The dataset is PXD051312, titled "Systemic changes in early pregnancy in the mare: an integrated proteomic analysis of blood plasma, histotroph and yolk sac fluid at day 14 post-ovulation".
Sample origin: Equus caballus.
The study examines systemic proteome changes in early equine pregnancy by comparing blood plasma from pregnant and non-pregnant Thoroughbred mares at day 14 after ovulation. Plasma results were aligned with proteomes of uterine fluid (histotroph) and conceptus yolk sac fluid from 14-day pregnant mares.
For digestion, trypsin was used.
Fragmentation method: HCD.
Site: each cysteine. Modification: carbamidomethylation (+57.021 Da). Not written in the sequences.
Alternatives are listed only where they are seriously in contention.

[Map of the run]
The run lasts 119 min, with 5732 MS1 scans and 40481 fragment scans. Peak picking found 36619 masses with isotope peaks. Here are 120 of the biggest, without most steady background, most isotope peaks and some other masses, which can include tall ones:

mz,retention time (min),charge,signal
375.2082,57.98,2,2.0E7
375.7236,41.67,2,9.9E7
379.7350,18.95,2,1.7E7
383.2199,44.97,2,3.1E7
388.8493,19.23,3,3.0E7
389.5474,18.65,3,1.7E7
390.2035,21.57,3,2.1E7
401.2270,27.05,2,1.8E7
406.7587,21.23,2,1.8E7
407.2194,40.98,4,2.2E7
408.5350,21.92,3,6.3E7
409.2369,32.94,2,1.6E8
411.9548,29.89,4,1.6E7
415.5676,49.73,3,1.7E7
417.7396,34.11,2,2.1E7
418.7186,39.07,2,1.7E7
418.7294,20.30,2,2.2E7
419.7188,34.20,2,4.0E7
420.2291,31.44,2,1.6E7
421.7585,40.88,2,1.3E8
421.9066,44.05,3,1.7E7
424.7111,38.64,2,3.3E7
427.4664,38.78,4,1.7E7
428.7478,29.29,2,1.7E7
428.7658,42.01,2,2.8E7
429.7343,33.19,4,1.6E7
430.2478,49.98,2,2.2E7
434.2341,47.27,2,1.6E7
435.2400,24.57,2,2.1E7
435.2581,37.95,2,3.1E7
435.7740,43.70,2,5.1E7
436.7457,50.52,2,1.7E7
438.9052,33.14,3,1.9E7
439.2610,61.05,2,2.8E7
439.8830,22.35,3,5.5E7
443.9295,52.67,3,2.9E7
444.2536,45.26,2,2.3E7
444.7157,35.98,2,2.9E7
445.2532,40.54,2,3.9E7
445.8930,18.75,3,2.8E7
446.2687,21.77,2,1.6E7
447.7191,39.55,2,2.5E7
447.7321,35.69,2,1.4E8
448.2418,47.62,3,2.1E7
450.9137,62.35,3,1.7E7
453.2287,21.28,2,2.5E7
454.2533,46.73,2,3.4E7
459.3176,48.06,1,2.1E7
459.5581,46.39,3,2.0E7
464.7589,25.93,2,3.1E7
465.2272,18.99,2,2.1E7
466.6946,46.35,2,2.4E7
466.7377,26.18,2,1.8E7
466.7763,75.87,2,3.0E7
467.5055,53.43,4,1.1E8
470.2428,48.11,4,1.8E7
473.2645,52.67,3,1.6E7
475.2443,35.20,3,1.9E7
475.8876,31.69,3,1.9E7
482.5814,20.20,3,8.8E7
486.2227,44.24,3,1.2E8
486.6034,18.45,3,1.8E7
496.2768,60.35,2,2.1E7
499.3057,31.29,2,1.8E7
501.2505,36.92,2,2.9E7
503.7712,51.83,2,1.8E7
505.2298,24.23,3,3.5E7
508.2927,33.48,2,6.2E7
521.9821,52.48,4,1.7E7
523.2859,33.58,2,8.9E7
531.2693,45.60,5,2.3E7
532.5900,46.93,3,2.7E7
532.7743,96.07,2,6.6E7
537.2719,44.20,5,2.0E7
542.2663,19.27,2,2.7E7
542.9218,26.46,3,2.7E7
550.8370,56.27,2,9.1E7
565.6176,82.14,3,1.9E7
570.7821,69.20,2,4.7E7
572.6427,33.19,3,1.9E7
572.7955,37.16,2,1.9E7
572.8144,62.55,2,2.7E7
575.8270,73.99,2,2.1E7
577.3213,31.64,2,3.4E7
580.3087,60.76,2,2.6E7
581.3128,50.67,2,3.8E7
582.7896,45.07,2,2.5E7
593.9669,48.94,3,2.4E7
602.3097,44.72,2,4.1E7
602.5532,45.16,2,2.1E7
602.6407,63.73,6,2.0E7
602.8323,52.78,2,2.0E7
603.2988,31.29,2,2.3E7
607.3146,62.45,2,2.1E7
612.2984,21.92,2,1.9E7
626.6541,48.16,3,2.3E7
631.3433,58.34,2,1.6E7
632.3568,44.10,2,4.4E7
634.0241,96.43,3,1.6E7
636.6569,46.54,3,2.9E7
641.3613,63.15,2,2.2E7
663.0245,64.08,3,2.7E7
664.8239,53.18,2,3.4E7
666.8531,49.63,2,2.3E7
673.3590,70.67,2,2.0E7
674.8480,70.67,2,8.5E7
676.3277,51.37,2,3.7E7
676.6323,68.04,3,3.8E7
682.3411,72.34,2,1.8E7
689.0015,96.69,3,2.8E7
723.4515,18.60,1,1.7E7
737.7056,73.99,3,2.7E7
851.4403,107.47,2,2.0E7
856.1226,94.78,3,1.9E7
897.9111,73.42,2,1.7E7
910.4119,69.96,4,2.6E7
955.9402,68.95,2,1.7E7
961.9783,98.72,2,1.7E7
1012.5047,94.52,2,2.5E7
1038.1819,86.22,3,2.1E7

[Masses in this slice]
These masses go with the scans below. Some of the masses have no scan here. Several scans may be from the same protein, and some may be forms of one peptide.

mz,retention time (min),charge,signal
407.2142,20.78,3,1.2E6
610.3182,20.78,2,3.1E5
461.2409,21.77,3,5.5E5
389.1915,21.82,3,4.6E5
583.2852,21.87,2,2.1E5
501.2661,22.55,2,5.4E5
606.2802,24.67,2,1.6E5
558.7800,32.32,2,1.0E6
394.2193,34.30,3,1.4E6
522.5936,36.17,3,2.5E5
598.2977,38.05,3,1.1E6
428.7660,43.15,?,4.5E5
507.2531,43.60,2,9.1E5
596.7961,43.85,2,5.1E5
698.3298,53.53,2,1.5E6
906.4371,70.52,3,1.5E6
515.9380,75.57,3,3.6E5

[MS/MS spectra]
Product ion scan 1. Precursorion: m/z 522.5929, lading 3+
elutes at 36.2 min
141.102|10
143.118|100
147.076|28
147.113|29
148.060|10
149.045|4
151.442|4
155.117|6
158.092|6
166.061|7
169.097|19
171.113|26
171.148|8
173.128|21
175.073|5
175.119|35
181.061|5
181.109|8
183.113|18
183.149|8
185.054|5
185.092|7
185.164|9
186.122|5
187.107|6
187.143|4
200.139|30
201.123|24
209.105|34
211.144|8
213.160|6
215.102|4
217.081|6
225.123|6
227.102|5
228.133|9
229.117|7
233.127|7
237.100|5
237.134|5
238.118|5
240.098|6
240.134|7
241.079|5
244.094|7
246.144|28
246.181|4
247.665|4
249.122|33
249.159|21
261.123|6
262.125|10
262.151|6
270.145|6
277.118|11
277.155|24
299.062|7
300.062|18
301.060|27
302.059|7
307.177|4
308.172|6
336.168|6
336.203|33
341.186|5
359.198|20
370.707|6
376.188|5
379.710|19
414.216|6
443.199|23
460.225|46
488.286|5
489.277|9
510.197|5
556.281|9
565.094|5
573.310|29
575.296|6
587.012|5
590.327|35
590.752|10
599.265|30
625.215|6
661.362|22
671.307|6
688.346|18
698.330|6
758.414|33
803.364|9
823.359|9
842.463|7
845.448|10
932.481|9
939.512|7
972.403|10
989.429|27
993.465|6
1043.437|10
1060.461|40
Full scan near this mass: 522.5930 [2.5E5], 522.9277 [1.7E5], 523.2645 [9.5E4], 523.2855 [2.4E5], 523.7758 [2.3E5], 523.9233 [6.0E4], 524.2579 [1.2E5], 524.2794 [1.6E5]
Peak assignments: {"y5": 460.225, "y6 +L": 573.310, "y8 +DD": 803.364, "y10 +GE": 989.429, "y11 +A": 1060.461, "y12(2+) +H": 599.265, "y14(2+) +VV": 698.330, "b2 +AV": 171.113, "b10": 993.465, "y5-NH3": 443.199, "y6-NH3": 556.281, "y7-NH3": 671.307, "y10-NH3": 972.403, "y11-NH3": 1043.437, "y12-NH3(2+)": 590.752, "a2": 143.118, "internal VHA": 308.172, "internal VVH": 336.203}
Putative IDs:
1. AVVVHAGEDDLGRGGN (0.99)
Source protein: Superoxide dismutase [Cu-Zn] (SOD3, A0A9L0SUY6)

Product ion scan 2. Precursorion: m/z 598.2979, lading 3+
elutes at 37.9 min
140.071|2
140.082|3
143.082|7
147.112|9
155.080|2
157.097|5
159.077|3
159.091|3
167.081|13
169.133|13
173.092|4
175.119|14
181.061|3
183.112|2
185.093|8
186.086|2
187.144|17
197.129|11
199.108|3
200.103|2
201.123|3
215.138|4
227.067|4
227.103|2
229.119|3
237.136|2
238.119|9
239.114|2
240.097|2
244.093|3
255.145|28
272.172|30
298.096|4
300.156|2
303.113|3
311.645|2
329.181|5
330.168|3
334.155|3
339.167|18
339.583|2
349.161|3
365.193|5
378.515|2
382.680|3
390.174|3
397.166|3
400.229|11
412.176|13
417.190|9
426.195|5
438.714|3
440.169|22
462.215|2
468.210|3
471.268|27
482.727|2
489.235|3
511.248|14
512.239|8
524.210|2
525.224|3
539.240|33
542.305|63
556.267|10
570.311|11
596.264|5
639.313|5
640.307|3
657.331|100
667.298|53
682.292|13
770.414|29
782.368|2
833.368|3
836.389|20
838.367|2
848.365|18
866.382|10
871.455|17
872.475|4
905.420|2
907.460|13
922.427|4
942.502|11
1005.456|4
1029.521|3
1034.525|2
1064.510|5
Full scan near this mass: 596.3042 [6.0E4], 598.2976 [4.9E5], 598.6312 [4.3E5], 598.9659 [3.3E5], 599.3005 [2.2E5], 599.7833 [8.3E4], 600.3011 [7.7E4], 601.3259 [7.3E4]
Peak assignments: {"y1 +R": 175.119, "y2 +P": 272.172, "y3 +Q": 400.229, "y4 +A": 471.268, "y5 +A": 542.305, "y6 +D": 657.331, "y7 +L": 770.414, "y8 +T": 871.455, "y9 +A": 942.502, "y10 +S": 1029.521, "b2 +AA": 143.082, "b3 +C": 303.113, "b4 +H": 440.169, "b5 +V": 539.240, "b6 +Q": 667.298, "b6(2+)": 334.155, "b7(2+) +P": 382.680, "b8(2+) +S": 426.195, "b9 +A": 922.427, "b10(2+) +T": 512.239, "y2-NH3": 255.145, "y6-NH3": 640.307, "b8-H2O": 833.368, "b8-H2O(2+)": 417.190, "b10-H2O": 1005.456, "a4": 412.176, "a5": 511.248, "internal AT-H2O": 155.080, "internal PS-CO": 157.097, "internal SA": 159.077, "internal PS-H2O": 167.081, "internal AT": 173.092, "internal PS": 185.093, "internal TL-CO": 187.144, "internal TL-H2O": 197.129, "internal AQ": 200.103, "internal LD-CO": 201.123, "internal TL": 215.138, "internal LD": 229.119, "internal HV": 237.136, "internal CH": 298.096, "internal LDA": 300.156, "internal TLD": 330.168, "internal HVQ": 365.193, "internal CHV": 397.166, "internal CHVQ": 525.224}
Putative IDs:
1. AACHVQPSATLDAAQPR (0.99)
Source protein: Superoxide dismutase [Cu-Zn] (SOD3, A0A9L0SUY6)

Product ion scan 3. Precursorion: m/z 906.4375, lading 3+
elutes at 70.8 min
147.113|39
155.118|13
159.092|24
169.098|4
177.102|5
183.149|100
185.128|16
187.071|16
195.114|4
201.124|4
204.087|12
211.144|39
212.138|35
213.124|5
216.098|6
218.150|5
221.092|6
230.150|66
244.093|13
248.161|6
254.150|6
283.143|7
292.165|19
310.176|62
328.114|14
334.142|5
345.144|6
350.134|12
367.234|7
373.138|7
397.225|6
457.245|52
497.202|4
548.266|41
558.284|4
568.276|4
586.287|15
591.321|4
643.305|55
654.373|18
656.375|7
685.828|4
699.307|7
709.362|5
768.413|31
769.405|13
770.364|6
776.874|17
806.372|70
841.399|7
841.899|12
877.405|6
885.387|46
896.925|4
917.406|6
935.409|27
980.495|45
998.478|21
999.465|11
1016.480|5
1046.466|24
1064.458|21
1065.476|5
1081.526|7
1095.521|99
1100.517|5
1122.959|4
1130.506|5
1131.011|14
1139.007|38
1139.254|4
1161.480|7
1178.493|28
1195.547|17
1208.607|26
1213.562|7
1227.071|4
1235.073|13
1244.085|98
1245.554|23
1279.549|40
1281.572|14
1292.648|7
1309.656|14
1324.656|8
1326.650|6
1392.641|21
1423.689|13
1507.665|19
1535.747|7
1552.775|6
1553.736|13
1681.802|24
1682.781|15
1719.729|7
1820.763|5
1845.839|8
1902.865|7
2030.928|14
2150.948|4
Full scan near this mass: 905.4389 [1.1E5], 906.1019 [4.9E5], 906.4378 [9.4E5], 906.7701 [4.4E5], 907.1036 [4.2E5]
Peak assignments: no ion series assigned
Putative IDs: no confident match

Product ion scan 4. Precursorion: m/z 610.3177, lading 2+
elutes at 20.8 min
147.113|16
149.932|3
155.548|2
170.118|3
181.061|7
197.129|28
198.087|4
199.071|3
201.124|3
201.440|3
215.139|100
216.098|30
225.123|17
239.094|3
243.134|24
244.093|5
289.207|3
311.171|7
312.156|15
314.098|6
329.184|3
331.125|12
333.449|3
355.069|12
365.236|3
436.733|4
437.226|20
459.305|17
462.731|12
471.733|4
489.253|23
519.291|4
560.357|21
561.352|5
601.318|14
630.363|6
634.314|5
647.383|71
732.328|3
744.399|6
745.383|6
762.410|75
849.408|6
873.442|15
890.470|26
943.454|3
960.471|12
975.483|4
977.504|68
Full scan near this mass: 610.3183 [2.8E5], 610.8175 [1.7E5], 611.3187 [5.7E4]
Peak assignments: {"y1 +K": 147.113, "y4 +GRV": 459.305, "y5 +T": 560.357, "y6 +S": 647.383, "y7 +D": 762.410, "y8 +Q": 890.470, "y9 +S": 977.504, "y9(2+)": 489.253, "b2 +EL": 243.134, "y6-NH3": 630.363, "y7-H2O": 744.399, "y7-NH3": 745.383, "y8-NH3": 873.442, "y8-H2O(2+)": 436.733, "y8-NH3(2+)": 437.226, "y9-NH3": 960.471, "b2-H2O": 225.123, "b3-H2O": 312.156, "a2": 215.139, "prec-H2O(2+)": 601.318, "internal SQ-H2O": 198.087, "internal LS": 201.124, "internal SQ": 216.098, "internal QD": 244.093, "internal LSQ-H2O": 311.171, "internal LSQ": 329.184, "internal SQD": 331.125}
Putative IDs:
1. ELSQDSTGRVK (0.99)
Source protein: Spermine synthase (SMS, F6SQ49)

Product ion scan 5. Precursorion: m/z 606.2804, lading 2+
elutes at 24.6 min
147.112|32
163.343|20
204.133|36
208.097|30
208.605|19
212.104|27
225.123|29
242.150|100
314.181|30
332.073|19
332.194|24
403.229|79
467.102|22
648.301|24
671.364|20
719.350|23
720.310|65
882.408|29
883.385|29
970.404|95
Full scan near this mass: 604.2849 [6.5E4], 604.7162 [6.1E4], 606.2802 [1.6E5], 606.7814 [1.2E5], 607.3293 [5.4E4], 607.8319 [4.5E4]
Peak assignments: {"y1 +K": 147.112, "y2 +G": 204.133, "y3 +Q": 332.194, "y4 +A": 403.229, "y7 +DSD": 720.310, "y8 +Y": 883.385, "y9 +S": 970.404, "b2 +LQ": 242.150, "y3-H2O": 314.181, "b2-NH3": 225.123}
Putative IDs:
1. LQSYDSDAQGK (0.99)
Source protein: Spermine synthase (SMS, F6SQ49)

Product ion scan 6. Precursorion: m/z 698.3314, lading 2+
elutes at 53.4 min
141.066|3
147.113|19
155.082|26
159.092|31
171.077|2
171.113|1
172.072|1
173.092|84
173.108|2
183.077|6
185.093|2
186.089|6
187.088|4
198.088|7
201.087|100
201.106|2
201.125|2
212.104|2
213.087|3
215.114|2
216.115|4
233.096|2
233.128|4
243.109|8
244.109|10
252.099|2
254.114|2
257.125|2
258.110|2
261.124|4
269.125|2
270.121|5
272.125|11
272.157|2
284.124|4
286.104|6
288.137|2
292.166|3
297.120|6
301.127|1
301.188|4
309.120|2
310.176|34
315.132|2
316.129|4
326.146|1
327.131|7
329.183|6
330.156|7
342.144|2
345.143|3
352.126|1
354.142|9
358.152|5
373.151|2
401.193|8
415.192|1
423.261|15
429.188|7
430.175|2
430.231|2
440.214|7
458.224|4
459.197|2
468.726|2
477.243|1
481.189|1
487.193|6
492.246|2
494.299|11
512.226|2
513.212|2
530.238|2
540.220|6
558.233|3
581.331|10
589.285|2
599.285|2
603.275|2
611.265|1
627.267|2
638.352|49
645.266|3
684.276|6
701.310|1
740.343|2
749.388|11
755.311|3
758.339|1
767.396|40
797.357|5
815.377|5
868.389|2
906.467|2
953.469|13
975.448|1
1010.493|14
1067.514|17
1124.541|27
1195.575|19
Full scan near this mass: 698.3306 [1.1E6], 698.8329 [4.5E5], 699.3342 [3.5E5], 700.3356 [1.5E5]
Peak assignments: {"y1 +K": 147.113, "y2 +Y": 310.176, "y3 +L": 423.261, "y4 +A": 494.299, "y5 +S": 581.331, "y6 +G": 638.352, "y7 +E": 767.396, "y8 +W": 953.469, "y8(2+)": 477.243, "y9 +G": 1010.493, "y10 +G": 1067.514, "y11 +G": 1124.541, "y12 +A": 1195.575, "b2 +AE": 201.087, "b3 +A": 272.125, "y2-H2O": 292.166, "y7-H2O": 749.388, "y8-NH3(2+)": 468.726, "y12-H2O(2+)": 589.285, "b2-H2O": 183.077, "b3-H2O": 254.114, "a2": 173.092, "internal GGG": 172.072, "internal AGG": 186.089, "internal GW-CO": 216.115, "internal AGGG": 243.109, "internal GW": 244.109, "internal EAG": 258.110, "internal WE-CO": 288.137, "internal EAGG": 315.132, "internal WE": 316.129, "internal GSAL": 329.183, "internal EGSA": 345.143, "internal GGGW": 358.152, "internal GWE": 373.151, "internal GGWE": 430.175, "immonium W": 159.092}
Putative IDs:
1. AEAGGGWEGSALYK (0.99)
Source protein: WW domain binding protein 2 (WBP2, F7AXK1)

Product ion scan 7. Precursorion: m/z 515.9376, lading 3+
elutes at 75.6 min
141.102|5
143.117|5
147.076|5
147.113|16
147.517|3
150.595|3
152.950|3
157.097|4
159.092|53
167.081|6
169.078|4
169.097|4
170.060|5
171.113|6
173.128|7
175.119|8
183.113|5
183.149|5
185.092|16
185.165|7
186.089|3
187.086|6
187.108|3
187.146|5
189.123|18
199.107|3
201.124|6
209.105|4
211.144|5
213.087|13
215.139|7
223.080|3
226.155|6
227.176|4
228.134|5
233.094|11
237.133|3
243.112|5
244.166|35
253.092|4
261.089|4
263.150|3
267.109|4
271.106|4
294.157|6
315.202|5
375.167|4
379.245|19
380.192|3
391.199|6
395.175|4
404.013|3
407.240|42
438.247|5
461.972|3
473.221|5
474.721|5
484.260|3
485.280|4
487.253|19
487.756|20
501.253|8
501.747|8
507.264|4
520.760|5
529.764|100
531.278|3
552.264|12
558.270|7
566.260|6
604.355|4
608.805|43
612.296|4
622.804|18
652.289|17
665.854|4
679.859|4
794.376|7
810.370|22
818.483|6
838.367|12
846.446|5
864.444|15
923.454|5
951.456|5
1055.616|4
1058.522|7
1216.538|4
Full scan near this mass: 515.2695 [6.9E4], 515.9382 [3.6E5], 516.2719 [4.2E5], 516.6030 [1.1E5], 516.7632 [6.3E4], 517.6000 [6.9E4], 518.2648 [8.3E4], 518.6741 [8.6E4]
Peak assignments: no ion series assigned
Putative IDs: unassigned

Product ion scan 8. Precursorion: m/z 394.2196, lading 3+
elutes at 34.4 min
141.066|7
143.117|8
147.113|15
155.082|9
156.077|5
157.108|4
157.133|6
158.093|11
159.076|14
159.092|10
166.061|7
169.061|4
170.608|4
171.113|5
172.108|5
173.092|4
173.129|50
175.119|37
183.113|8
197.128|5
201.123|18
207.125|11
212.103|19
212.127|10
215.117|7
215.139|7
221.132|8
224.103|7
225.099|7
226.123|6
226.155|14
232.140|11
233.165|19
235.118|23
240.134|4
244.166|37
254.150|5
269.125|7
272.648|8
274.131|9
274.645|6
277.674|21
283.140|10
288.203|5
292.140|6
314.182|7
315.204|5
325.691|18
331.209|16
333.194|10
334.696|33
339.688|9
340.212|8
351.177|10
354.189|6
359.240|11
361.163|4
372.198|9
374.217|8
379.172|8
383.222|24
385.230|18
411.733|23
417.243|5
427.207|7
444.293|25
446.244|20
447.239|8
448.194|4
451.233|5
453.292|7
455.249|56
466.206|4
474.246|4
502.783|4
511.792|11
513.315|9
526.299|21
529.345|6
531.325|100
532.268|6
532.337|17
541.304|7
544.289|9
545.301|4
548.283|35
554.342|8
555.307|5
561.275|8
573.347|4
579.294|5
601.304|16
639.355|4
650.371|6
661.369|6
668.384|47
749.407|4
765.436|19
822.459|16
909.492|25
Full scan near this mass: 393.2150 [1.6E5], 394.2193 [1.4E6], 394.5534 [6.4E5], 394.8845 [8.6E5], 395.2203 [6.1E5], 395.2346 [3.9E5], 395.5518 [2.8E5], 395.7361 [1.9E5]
Peak assignments: {"y1 +R": 175.119, "y2 +G": 232.140, "y3 +V": 331.209, "y4 +I": 444.293, "y5 +S": 531.325, "y6 +H": 668.384, "y6(2+)": 334.696, "y7 +P": 765.436, "y7(2+)": 383.222, "y8 +G": 822.459, "y8(2+)": 411.733, "y9 +S": 909.492, "y9(2+)": 455.249, "y10(2+) +L": 511.792, "y11(2+) +S": 555.307, "b2 +AS": 159.076, "y1-H2O": 157.108, "y1-NH3": 158.093, "y2-NH3": 215.117, "y3-NH3": 314.182, "y5-H2O": 513.315, "y6-H2O": 650.371, "y6-H2O(2+)": 325.691, "y7-H2O(2+)": 374.217, "y9-H2O(2+)": 446.244, "y10-H2O(2+)": 502.783, "b2-H2O": 141.066, "b3-H2O": 254.150, "a3": 244.166, "internal GP": 155.082, "internal SL-CO": 173.129, "internal SL-H2O": 183.113, "internal SL": 201.123, "internal PH-CO": 207.125, "internal HS": 225.099, "internal PH": 235.118, "internal GPH": 292.140, "internal SGPH": 379.172}
Putative IDs:
1. ASLSGPHSIVGR (0.99)
Source protein: Superoxide dismutase [Cu-Zn] (SOD3, A0A9L0SUY6)

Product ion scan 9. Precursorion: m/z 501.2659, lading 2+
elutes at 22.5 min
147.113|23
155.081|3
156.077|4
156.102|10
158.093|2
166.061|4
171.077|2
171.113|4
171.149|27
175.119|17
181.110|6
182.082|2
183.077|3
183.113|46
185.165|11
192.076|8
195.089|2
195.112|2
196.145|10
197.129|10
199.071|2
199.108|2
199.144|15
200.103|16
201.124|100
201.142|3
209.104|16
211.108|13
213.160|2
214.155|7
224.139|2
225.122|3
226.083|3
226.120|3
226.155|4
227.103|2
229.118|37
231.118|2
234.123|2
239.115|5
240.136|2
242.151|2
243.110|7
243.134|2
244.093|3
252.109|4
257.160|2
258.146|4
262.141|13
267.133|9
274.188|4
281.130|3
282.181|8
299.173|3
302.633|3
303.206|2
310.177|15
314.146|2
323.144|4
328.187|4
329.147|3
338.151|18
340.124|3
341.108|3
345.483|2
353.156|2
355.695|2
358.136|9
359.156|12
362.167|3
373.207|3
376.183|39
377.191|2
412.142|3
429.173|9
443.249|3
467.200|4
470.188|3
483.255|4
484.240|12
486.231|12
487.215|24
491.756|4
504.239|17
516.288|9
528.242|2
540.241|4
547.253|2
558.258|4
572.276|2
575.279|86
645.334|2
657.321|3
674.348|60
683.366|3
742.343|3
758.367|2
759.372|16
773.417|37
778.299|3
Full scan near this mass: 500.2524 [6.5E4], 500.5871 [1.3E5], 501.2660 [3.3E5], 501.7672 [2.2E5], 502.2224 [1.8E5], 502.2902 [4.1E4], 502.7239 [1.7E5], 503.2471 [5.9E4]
Peak assignments: {"y1 +K": 147.113, "y2 +D": 262.141, "y3 +N": 376.183, "y4 +Q": 504.239, "y5 +A": 575.279, "y6 +V": 674.348, "y7 +V": 773.417, "b2 +EV": 229.118, "b3 +V": 328.187, "y3-NH3": 359.156, "y4-H2O": 486.231, "y4-NH3": 487.215, "y5-NH3": 558.258, "y6-NH3": 657.321, "b2-H2O": 211.108, "b3-H2O": 310.177, "a2": 201.124, "internal VA": 171.113, "internal VV-CO": 171.149, "internal VV": 199.144, "internal AQ": 200.103, "internal QN": 243.110, "internal VAQ": 299.173, "internal AQN": 314.146, "internal QND": 358.136, "internal AQND": 429.173}
Putative IDs:
1. EVVVAQNDK (0.99)
Source protein: Protein transport protein Sec31A (SEC31A, F6Q3I9)

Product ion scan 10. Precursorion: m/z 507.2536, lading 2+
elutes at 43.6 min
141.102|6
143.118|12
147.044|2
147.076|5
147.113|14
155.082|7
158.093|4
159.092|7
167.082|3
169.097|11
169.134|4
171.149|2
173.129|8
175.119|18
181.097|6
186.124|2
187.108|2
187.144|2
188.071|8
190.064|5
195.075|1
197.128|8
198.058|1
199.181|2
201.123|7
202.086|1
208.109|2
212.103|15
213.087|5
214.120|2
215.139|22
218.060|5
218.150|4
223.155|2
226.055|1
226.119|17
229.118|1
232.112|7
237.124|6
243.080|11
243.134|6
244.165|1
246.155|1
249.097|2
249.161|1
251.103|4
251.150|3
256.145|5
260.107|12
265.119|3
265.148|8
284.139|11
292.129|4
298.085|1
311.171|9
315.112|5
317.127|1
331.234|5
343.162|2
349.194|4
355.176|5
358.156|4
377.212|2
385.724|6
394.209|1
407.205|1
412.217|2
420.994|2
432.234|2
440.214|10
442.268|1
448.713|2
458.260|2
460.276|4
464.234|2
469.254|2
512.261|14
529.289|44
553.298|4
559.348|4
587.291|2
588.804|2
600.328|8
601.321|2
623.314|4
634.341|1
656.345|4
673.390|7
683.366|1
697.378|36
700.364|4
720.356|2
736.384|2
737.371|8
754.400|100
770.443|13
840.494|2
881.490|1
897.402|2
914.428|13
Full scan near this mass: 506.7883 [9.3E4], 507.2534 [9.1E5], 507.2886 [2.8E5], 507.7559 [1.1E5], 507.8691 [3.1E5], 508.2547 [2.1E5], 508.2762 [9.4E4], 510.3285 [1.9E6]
Peak assignments: {"y1 +R": 175.119, "y2 +A": 246.155, "y3 +W": 432.234, "y4 +P": 529.289, "y4(2+)": 265.148, "y5 +A": 600.328, "y6 +P": 697.378, "y6(2+)": 349.194, "y7 +G": 754.400, "y8 +C": 914.428, "b2 +VC": 260.107, "b3 +G": 317.127, "y1-NH3": 158.093, "y4-NH3": 512.261, "y7-NH3": 737.371, "y8-NH3": 897.402, "a2": 232.112, "internal PA-CO": 141.102, "internal GP": 155.082, "internal PA": 169.097, "internal CG-CO": 190.064, "internal CG": 218.060, "internal GPA": 226.119, "internal PW-CO": 256.145, "internal PW": 284.139, "internal CGP": 315.112, "internal APW": 355.176, "immonium W": 159.092}
Putative IDs:
1. VCGPAPWAR (0.99)
Source protein: Superoxide dismutase [Cu-Zn] (SOD3, A0A9L0SUY6)

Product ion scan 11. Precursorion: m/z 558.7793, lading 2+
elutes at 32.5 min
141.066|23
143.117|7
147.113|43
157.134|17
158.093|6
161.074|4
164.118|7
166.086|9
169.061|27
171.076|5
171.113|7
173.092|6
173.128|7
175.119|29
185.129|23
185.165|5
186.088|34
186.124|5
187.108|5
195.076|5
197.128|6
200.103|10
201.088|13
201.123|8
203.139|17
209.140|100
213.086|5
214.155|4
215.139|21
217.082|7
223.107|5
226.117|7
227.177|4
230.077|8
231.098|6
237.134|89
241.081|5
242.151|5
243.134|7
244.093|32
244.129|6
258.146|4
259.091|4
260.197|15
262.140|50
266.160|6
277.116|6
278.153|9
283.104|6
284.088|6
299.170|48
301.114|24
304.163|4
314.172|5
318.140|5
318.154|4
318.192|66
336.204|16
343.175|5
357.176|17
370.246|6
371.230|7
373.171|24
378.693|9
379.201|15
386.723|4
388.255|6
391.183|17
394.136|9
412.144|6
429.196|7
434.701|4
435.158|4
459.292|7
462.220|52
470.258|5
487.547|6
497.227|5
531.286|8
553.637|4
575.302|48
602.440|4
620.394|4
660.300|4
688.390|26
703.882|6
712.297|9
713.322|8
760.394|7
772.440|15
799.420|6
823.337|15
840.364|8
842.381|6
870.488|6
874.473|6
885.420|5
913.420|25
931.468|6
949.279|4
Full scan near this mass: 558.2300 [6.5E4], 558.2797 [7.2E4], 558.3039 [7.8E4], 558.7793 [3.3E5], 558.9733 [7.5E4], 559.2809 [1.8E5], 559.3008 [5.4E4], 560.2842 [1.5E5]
Peak assignments: {"y1 +K": 147.113, "y2 +D": 262.140, "y3 +E": 391.183, "y4 +A": 462.220, "y5 +L": 575.302, "y6 +I": 688.390, "y8 +DQ": 931.468, "b2 +AN": 186.088, "b3 +D": 301.114, "y2-H2O": 244.129, "y3-H2O": 373.171, "y7-NH3": 799.420, "b2-NH3": 169.061, "b3-H2O": 283.104, "b3-NH3": 284.088, "b4-NH3": 412.144, "a2": 158.093, "internal LAE": 314.172, "internal DQI": 357.176, "internal LAED": 429.196, "internal DQIL": 470.258}
Putative IDs:
1. ANDQILAEDK (0.99)
Source protein: Adenosine kinase (ADK, A0A9L0RCJ9)

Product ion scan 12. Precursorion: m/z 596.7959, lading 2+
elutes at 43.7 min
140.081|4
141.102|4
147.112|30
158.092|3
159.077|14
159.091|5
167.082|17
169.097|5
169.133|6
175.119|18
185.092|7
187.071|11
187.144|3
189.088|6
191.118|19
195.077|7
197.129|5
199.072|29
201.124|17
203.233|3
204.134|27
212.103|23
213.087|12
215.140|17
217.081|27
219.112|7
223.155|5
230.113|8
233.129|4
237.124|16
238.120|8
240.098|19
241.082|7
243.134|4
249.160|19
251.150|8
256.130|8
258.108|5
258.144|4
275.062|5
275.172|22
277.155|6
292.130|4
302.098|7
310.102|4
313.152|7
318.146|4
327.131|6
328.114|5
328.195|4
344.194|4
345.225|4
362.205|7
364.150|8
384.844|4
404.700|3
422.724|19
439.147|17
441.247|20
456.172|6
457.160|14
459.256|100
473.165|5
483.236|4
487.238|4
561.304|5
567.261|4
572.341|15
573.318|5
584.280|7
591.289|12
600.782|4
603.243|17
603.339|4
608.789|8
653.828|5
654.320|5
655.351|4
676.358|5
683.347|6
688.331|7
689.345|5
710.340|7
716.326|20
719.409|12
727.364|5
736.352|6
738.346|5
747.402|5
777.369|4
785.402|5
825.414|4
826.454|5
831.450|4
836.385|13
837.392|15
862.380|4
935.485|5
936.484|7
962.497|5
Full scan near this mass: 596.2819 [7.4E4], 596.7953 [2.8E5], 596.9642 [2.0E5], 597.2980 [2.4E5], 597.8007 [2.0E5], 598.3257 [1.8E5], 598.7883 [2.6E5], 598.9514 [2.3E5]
Peak assignments: {"y1 +K": 147.112, "y2 +G": 204.134, "y3 +A": 275.172, "y4 +S": 362.205, "y5 +P": 459.256, "y6 +L": 572.341, "y7 +F": 719.409, "y9 +SE": 935.485, "b2 +QE": 258.108, "y3-NH3": 258.144, "y4-H2O": 344.194, "y5-H2O": 441.247, "b2-H2O": 240.098, "b2-NH3": 241.082, "b3-H2O": 327.131, "b3-NH3": 328.114, "b4-H2O": 456.172, "b4-NH3": 457.160, "b5-H2O": 603.243, "b6-H2O": 716.326, "a2": 230.113, "internal PSA-H2O": 238.120, "internal PSA": 256.130, "internal PSAG": 313.152, "internal SEF": 364.150}
Putative IDs:
1. QESEFLPSAGK (0.99)
Source protein: Protein transport protein Sec31A (SEC31A, F6Q3I9)

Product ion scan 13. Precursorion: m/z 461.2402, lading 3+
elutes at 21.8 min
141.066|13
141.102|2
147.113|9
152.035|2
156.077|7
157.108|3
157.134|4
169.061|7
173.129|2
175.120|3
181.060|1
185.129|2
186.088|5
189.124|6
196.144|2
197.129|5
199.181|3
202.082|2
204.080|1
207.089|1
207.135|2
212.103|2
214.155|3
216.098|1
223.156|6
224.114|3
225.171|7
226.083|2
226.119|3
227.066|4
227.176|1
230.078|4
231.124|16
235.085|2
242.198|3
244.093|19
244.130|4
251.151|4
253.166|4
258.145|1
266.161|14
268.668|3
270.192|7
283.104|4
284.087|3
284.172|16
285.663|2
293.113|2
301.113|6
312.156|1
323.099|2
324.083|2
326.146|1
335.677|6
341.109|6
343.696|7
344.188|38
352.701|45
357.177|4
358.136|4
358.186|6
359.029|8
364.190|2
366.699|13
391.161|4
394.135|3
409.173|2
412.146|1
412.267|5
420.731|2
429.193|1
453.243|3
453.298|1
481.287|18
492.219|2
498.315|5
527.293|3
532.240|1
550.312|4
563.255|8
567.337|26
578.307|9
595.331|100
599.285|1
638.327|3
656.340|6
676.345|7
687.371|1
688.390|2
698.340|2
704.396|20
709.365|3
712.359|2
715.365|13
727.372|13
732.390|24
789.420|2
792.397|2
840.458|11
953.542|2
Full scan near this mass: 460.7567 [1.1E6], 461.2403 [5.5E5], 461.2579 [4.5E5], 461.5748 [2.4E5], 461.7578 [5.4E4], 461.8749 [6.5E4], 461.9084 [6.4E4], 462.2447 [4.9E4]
Compared with scan 11, the neutral mass is about 265.15 Da heavier. Recurring here: that scan's b2, b3 and y1. Moved by the same mass: scan 11's y2 to 527.293 (y4 here), y3 to 656.340 (y5 here), y4 to 727.372 (y6 here), y5 to 840.458 (y7 here), y6 to 953.542 (y8 here).
Peak assignments: {"y1 +K": 147.113, "y2 +H": 284.172, "y3 +K": 412.267, "y4 +D": 527.293, "y5 +E": 656.340, "y6 +A": 727.372, "y6(2+)": 364.190, "y7 +L": 840.458, "y7(2+)": 420.731, "y8 +I": 953.542, "b2 +AN": 186.088, "b3 +D": 301.113, "y2-H2O": 266.161, "y5-H2O": 638.327, "b2-NH3": 169.061, "b3-H2O": 283.104, "b3-NH3": 284.087, "b4-NH3": 412.146}
Putative IDs:
1. ANDQILAEDKHK (0.90)
Source protein: Adenosine kinase (ADK, A0A9L0RCJ9)

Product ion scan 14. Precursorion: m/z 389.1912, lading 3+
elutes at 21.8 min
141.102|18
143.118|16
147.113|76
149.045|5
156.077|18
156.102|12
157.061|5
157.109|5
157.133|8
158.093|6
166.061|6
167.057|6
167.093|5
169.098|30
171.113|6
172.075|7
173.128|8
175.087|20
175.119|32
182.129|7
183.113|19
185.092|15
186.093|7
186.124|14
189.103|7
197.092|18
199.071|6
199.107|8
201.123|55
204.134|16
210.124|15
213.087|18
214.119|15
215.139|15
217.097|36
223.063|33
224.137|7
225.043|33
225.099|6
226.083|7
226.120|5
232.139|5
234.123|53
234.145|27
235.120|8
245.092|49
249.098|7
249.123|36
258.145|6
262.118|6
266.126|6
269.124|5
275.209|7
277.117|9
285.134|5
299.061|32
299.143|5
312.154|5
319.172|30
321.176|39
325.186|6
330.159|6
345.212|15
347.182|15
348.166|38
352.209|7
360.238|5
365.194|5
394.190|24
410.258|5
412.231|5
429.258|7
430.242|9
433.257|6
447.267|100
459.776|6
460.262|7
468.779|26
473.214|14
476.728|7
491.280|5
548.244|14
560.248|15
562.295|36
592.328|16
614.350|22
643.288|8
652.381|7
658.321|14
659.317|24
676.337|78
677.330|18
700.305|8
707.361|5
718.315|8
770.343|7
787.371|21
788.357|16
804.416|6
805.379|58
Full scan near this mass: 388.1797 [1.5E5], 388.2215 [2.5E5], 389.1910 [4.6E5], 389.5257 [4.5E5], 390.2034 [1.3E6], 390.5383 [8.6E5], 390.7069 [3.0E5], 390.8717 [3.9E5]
Peak assignments: {"y1 +K": 147.113, "y2 +G": 204.134, "y3 +R": 360.238, "y4 +S": 447.267, "y4(2+)": 224.137, "y5 +D": 562.295, "y6 +N": 676.337, "y7 +E": 805.379, "y8(2+) +F": 476.728, "b2 +VN": 214.119, "y4-H2O": 429.258, "y4-NH3": 430.242, "y6-H2O": 658.321, "y6-NH3": 659.317, "y6-NH3(2+)": 330.159, "y7-H2O": 787.371, "y7-NH3": 788.357, "y7-H2O(2+)": 394.190, "b2-NH3": 197.092, "a2": 186.124}
Putative IDs:
1. VNFENDSRGK (0.99)
Source protein: Protein transport protein Sec31A (SEC31A, F6Q3I9)

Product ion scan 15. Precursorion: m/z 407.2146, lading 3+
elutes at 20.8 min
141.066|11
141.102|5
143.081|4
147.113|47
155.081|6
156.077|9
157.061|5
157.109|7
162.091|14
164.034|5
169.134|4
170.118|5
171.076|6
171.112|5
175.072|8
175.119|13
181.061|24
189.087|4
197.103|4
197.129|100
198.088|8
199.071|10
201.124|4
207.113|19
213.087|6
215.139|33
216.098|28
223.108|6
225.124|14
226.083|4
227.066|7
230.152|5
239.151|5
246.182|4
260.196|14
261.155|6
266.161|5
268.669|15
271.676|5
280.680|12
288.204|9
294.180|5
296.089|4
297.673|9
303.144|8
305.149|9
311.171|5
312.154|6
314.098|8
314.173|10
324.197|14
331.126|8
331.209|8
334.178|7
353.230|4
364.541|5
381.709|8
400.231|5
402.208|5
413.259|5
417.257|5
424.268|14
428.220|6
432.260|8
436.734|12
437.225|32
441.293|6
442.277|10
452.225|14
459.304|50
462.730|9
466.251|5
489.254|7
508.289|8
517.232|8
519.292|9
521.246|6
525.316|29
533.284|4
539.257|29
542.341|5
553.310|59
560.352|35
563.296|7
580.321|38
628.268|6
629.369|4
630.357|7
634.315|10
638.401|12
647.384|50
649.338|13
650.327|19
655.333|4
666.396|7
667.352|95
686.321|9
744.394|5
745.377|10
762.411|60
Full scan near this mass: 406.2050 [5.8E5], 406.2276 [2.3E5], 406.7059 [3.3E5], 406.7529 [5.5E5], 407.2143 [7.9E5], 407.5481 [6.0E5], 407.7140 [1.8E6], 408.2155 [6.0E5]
Same neutral mass as scan 4, in a different charge state and at about the same time. The peaks in common include that scan's y1, y4, y5, y6, y7 and y9(2+).
Peak assignments: {"y1 +K": 147.113, "y2 +V": 246.182, "y4 +GR": 459.304, "y5 +T": 560.352, "y5(2+)": 280.680, "y6 +S": 647.384, "y6(2+)": 324.197, "y7 +D": 762.411, "y7(2+)": 381.709, "y9(2+) +SQ": 489.254, "y4-H2O": 441.293, "y4-NH3": 442.277, "y5-H2O": 542.341, "y5-H2O(2+)": 271.676, "y6-H2O": 629.369, "y6-NH3": 630.357, "y7-H2O": 744.394, "y7-NH3": 745.377, "y8-H2O(2+)": 436.734, "y8-NH3(2+)": 437.225, "b2-H2O": 225.124, "b3-H2O": 312.154, "a2": 215.139, "internal SQD": 331.126, "internal STGR": 402.208}
Putative IDs:
1. ELSQDSTGRVK (0.99)
Source protein: Spermine synthase (SMS, F6SQ49)
Another precursor seems to contribute: FSYRGGK, charge 2, m/z 407.71; its peaks: y3 261.155, y4 417.257, y5 580.321, y6 667.352

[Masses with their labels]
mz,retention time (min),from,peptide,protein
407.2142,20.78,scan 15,ELSQDSTGRVK,SMS
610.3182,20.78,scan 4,ELSQDSTGRVK,SMS
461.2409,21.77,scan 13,ANDQILAEDKHK,ADK
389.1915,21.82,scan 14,VNFENDSRGK,SEC31A
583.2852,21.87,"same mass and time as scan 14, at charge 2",VNFENDSRGK,SEC31A
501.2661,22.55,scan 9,EVVVAQNDK,SEC31A
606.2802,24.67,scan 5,LQSYDSDAQGK,SMS
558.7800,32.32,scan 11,ANDQILAEDK,ADK
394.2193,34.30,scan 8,ASLSGPHSIVGR,SOD3
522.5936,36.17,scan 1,AVVVHAGEDDLGRGGN,SOD3
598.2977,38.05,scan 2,AACHVQPSATLDAAQPR,SOD3
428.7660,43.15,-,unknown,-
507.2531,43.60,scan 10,VCGPAPWAR,SOD3
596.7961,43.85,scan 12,QESEFLPSAGK,SEC31A
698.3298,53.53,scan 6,AEAGGGWEGSALYK,WBP2
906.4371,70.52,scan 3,unknown,-
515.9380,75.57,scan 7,unknown,-

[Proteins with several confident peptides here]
- Scans 1, 2, 8 and 10: 4 peptides of Superoxide dismutase [Cu-Zn] (SOD3, A0A9L0SUY6). These scans cover residues 117-133, 221-248 and 268-276 of its 296 residues.
- Scans 4, 5 and 15: 2 peptides of Spermine synthase (SMS, F6SQ49). These scans cover residues 73-83 and 98-108 of its 344 residues.
- Scans 9, 12 and 14: 3 peptides of Protein transport protein Sec31A (SEC31A, F6Q3I9). These scans cover residues 112-120, 479-488 and 549-559 of its 1252 residues.
- Scans 11 and 13: 2 peptides of Adenosine kinase (ADK, A0A9L0RCJ9). These scans cover residues 35-46 of its 380 residues.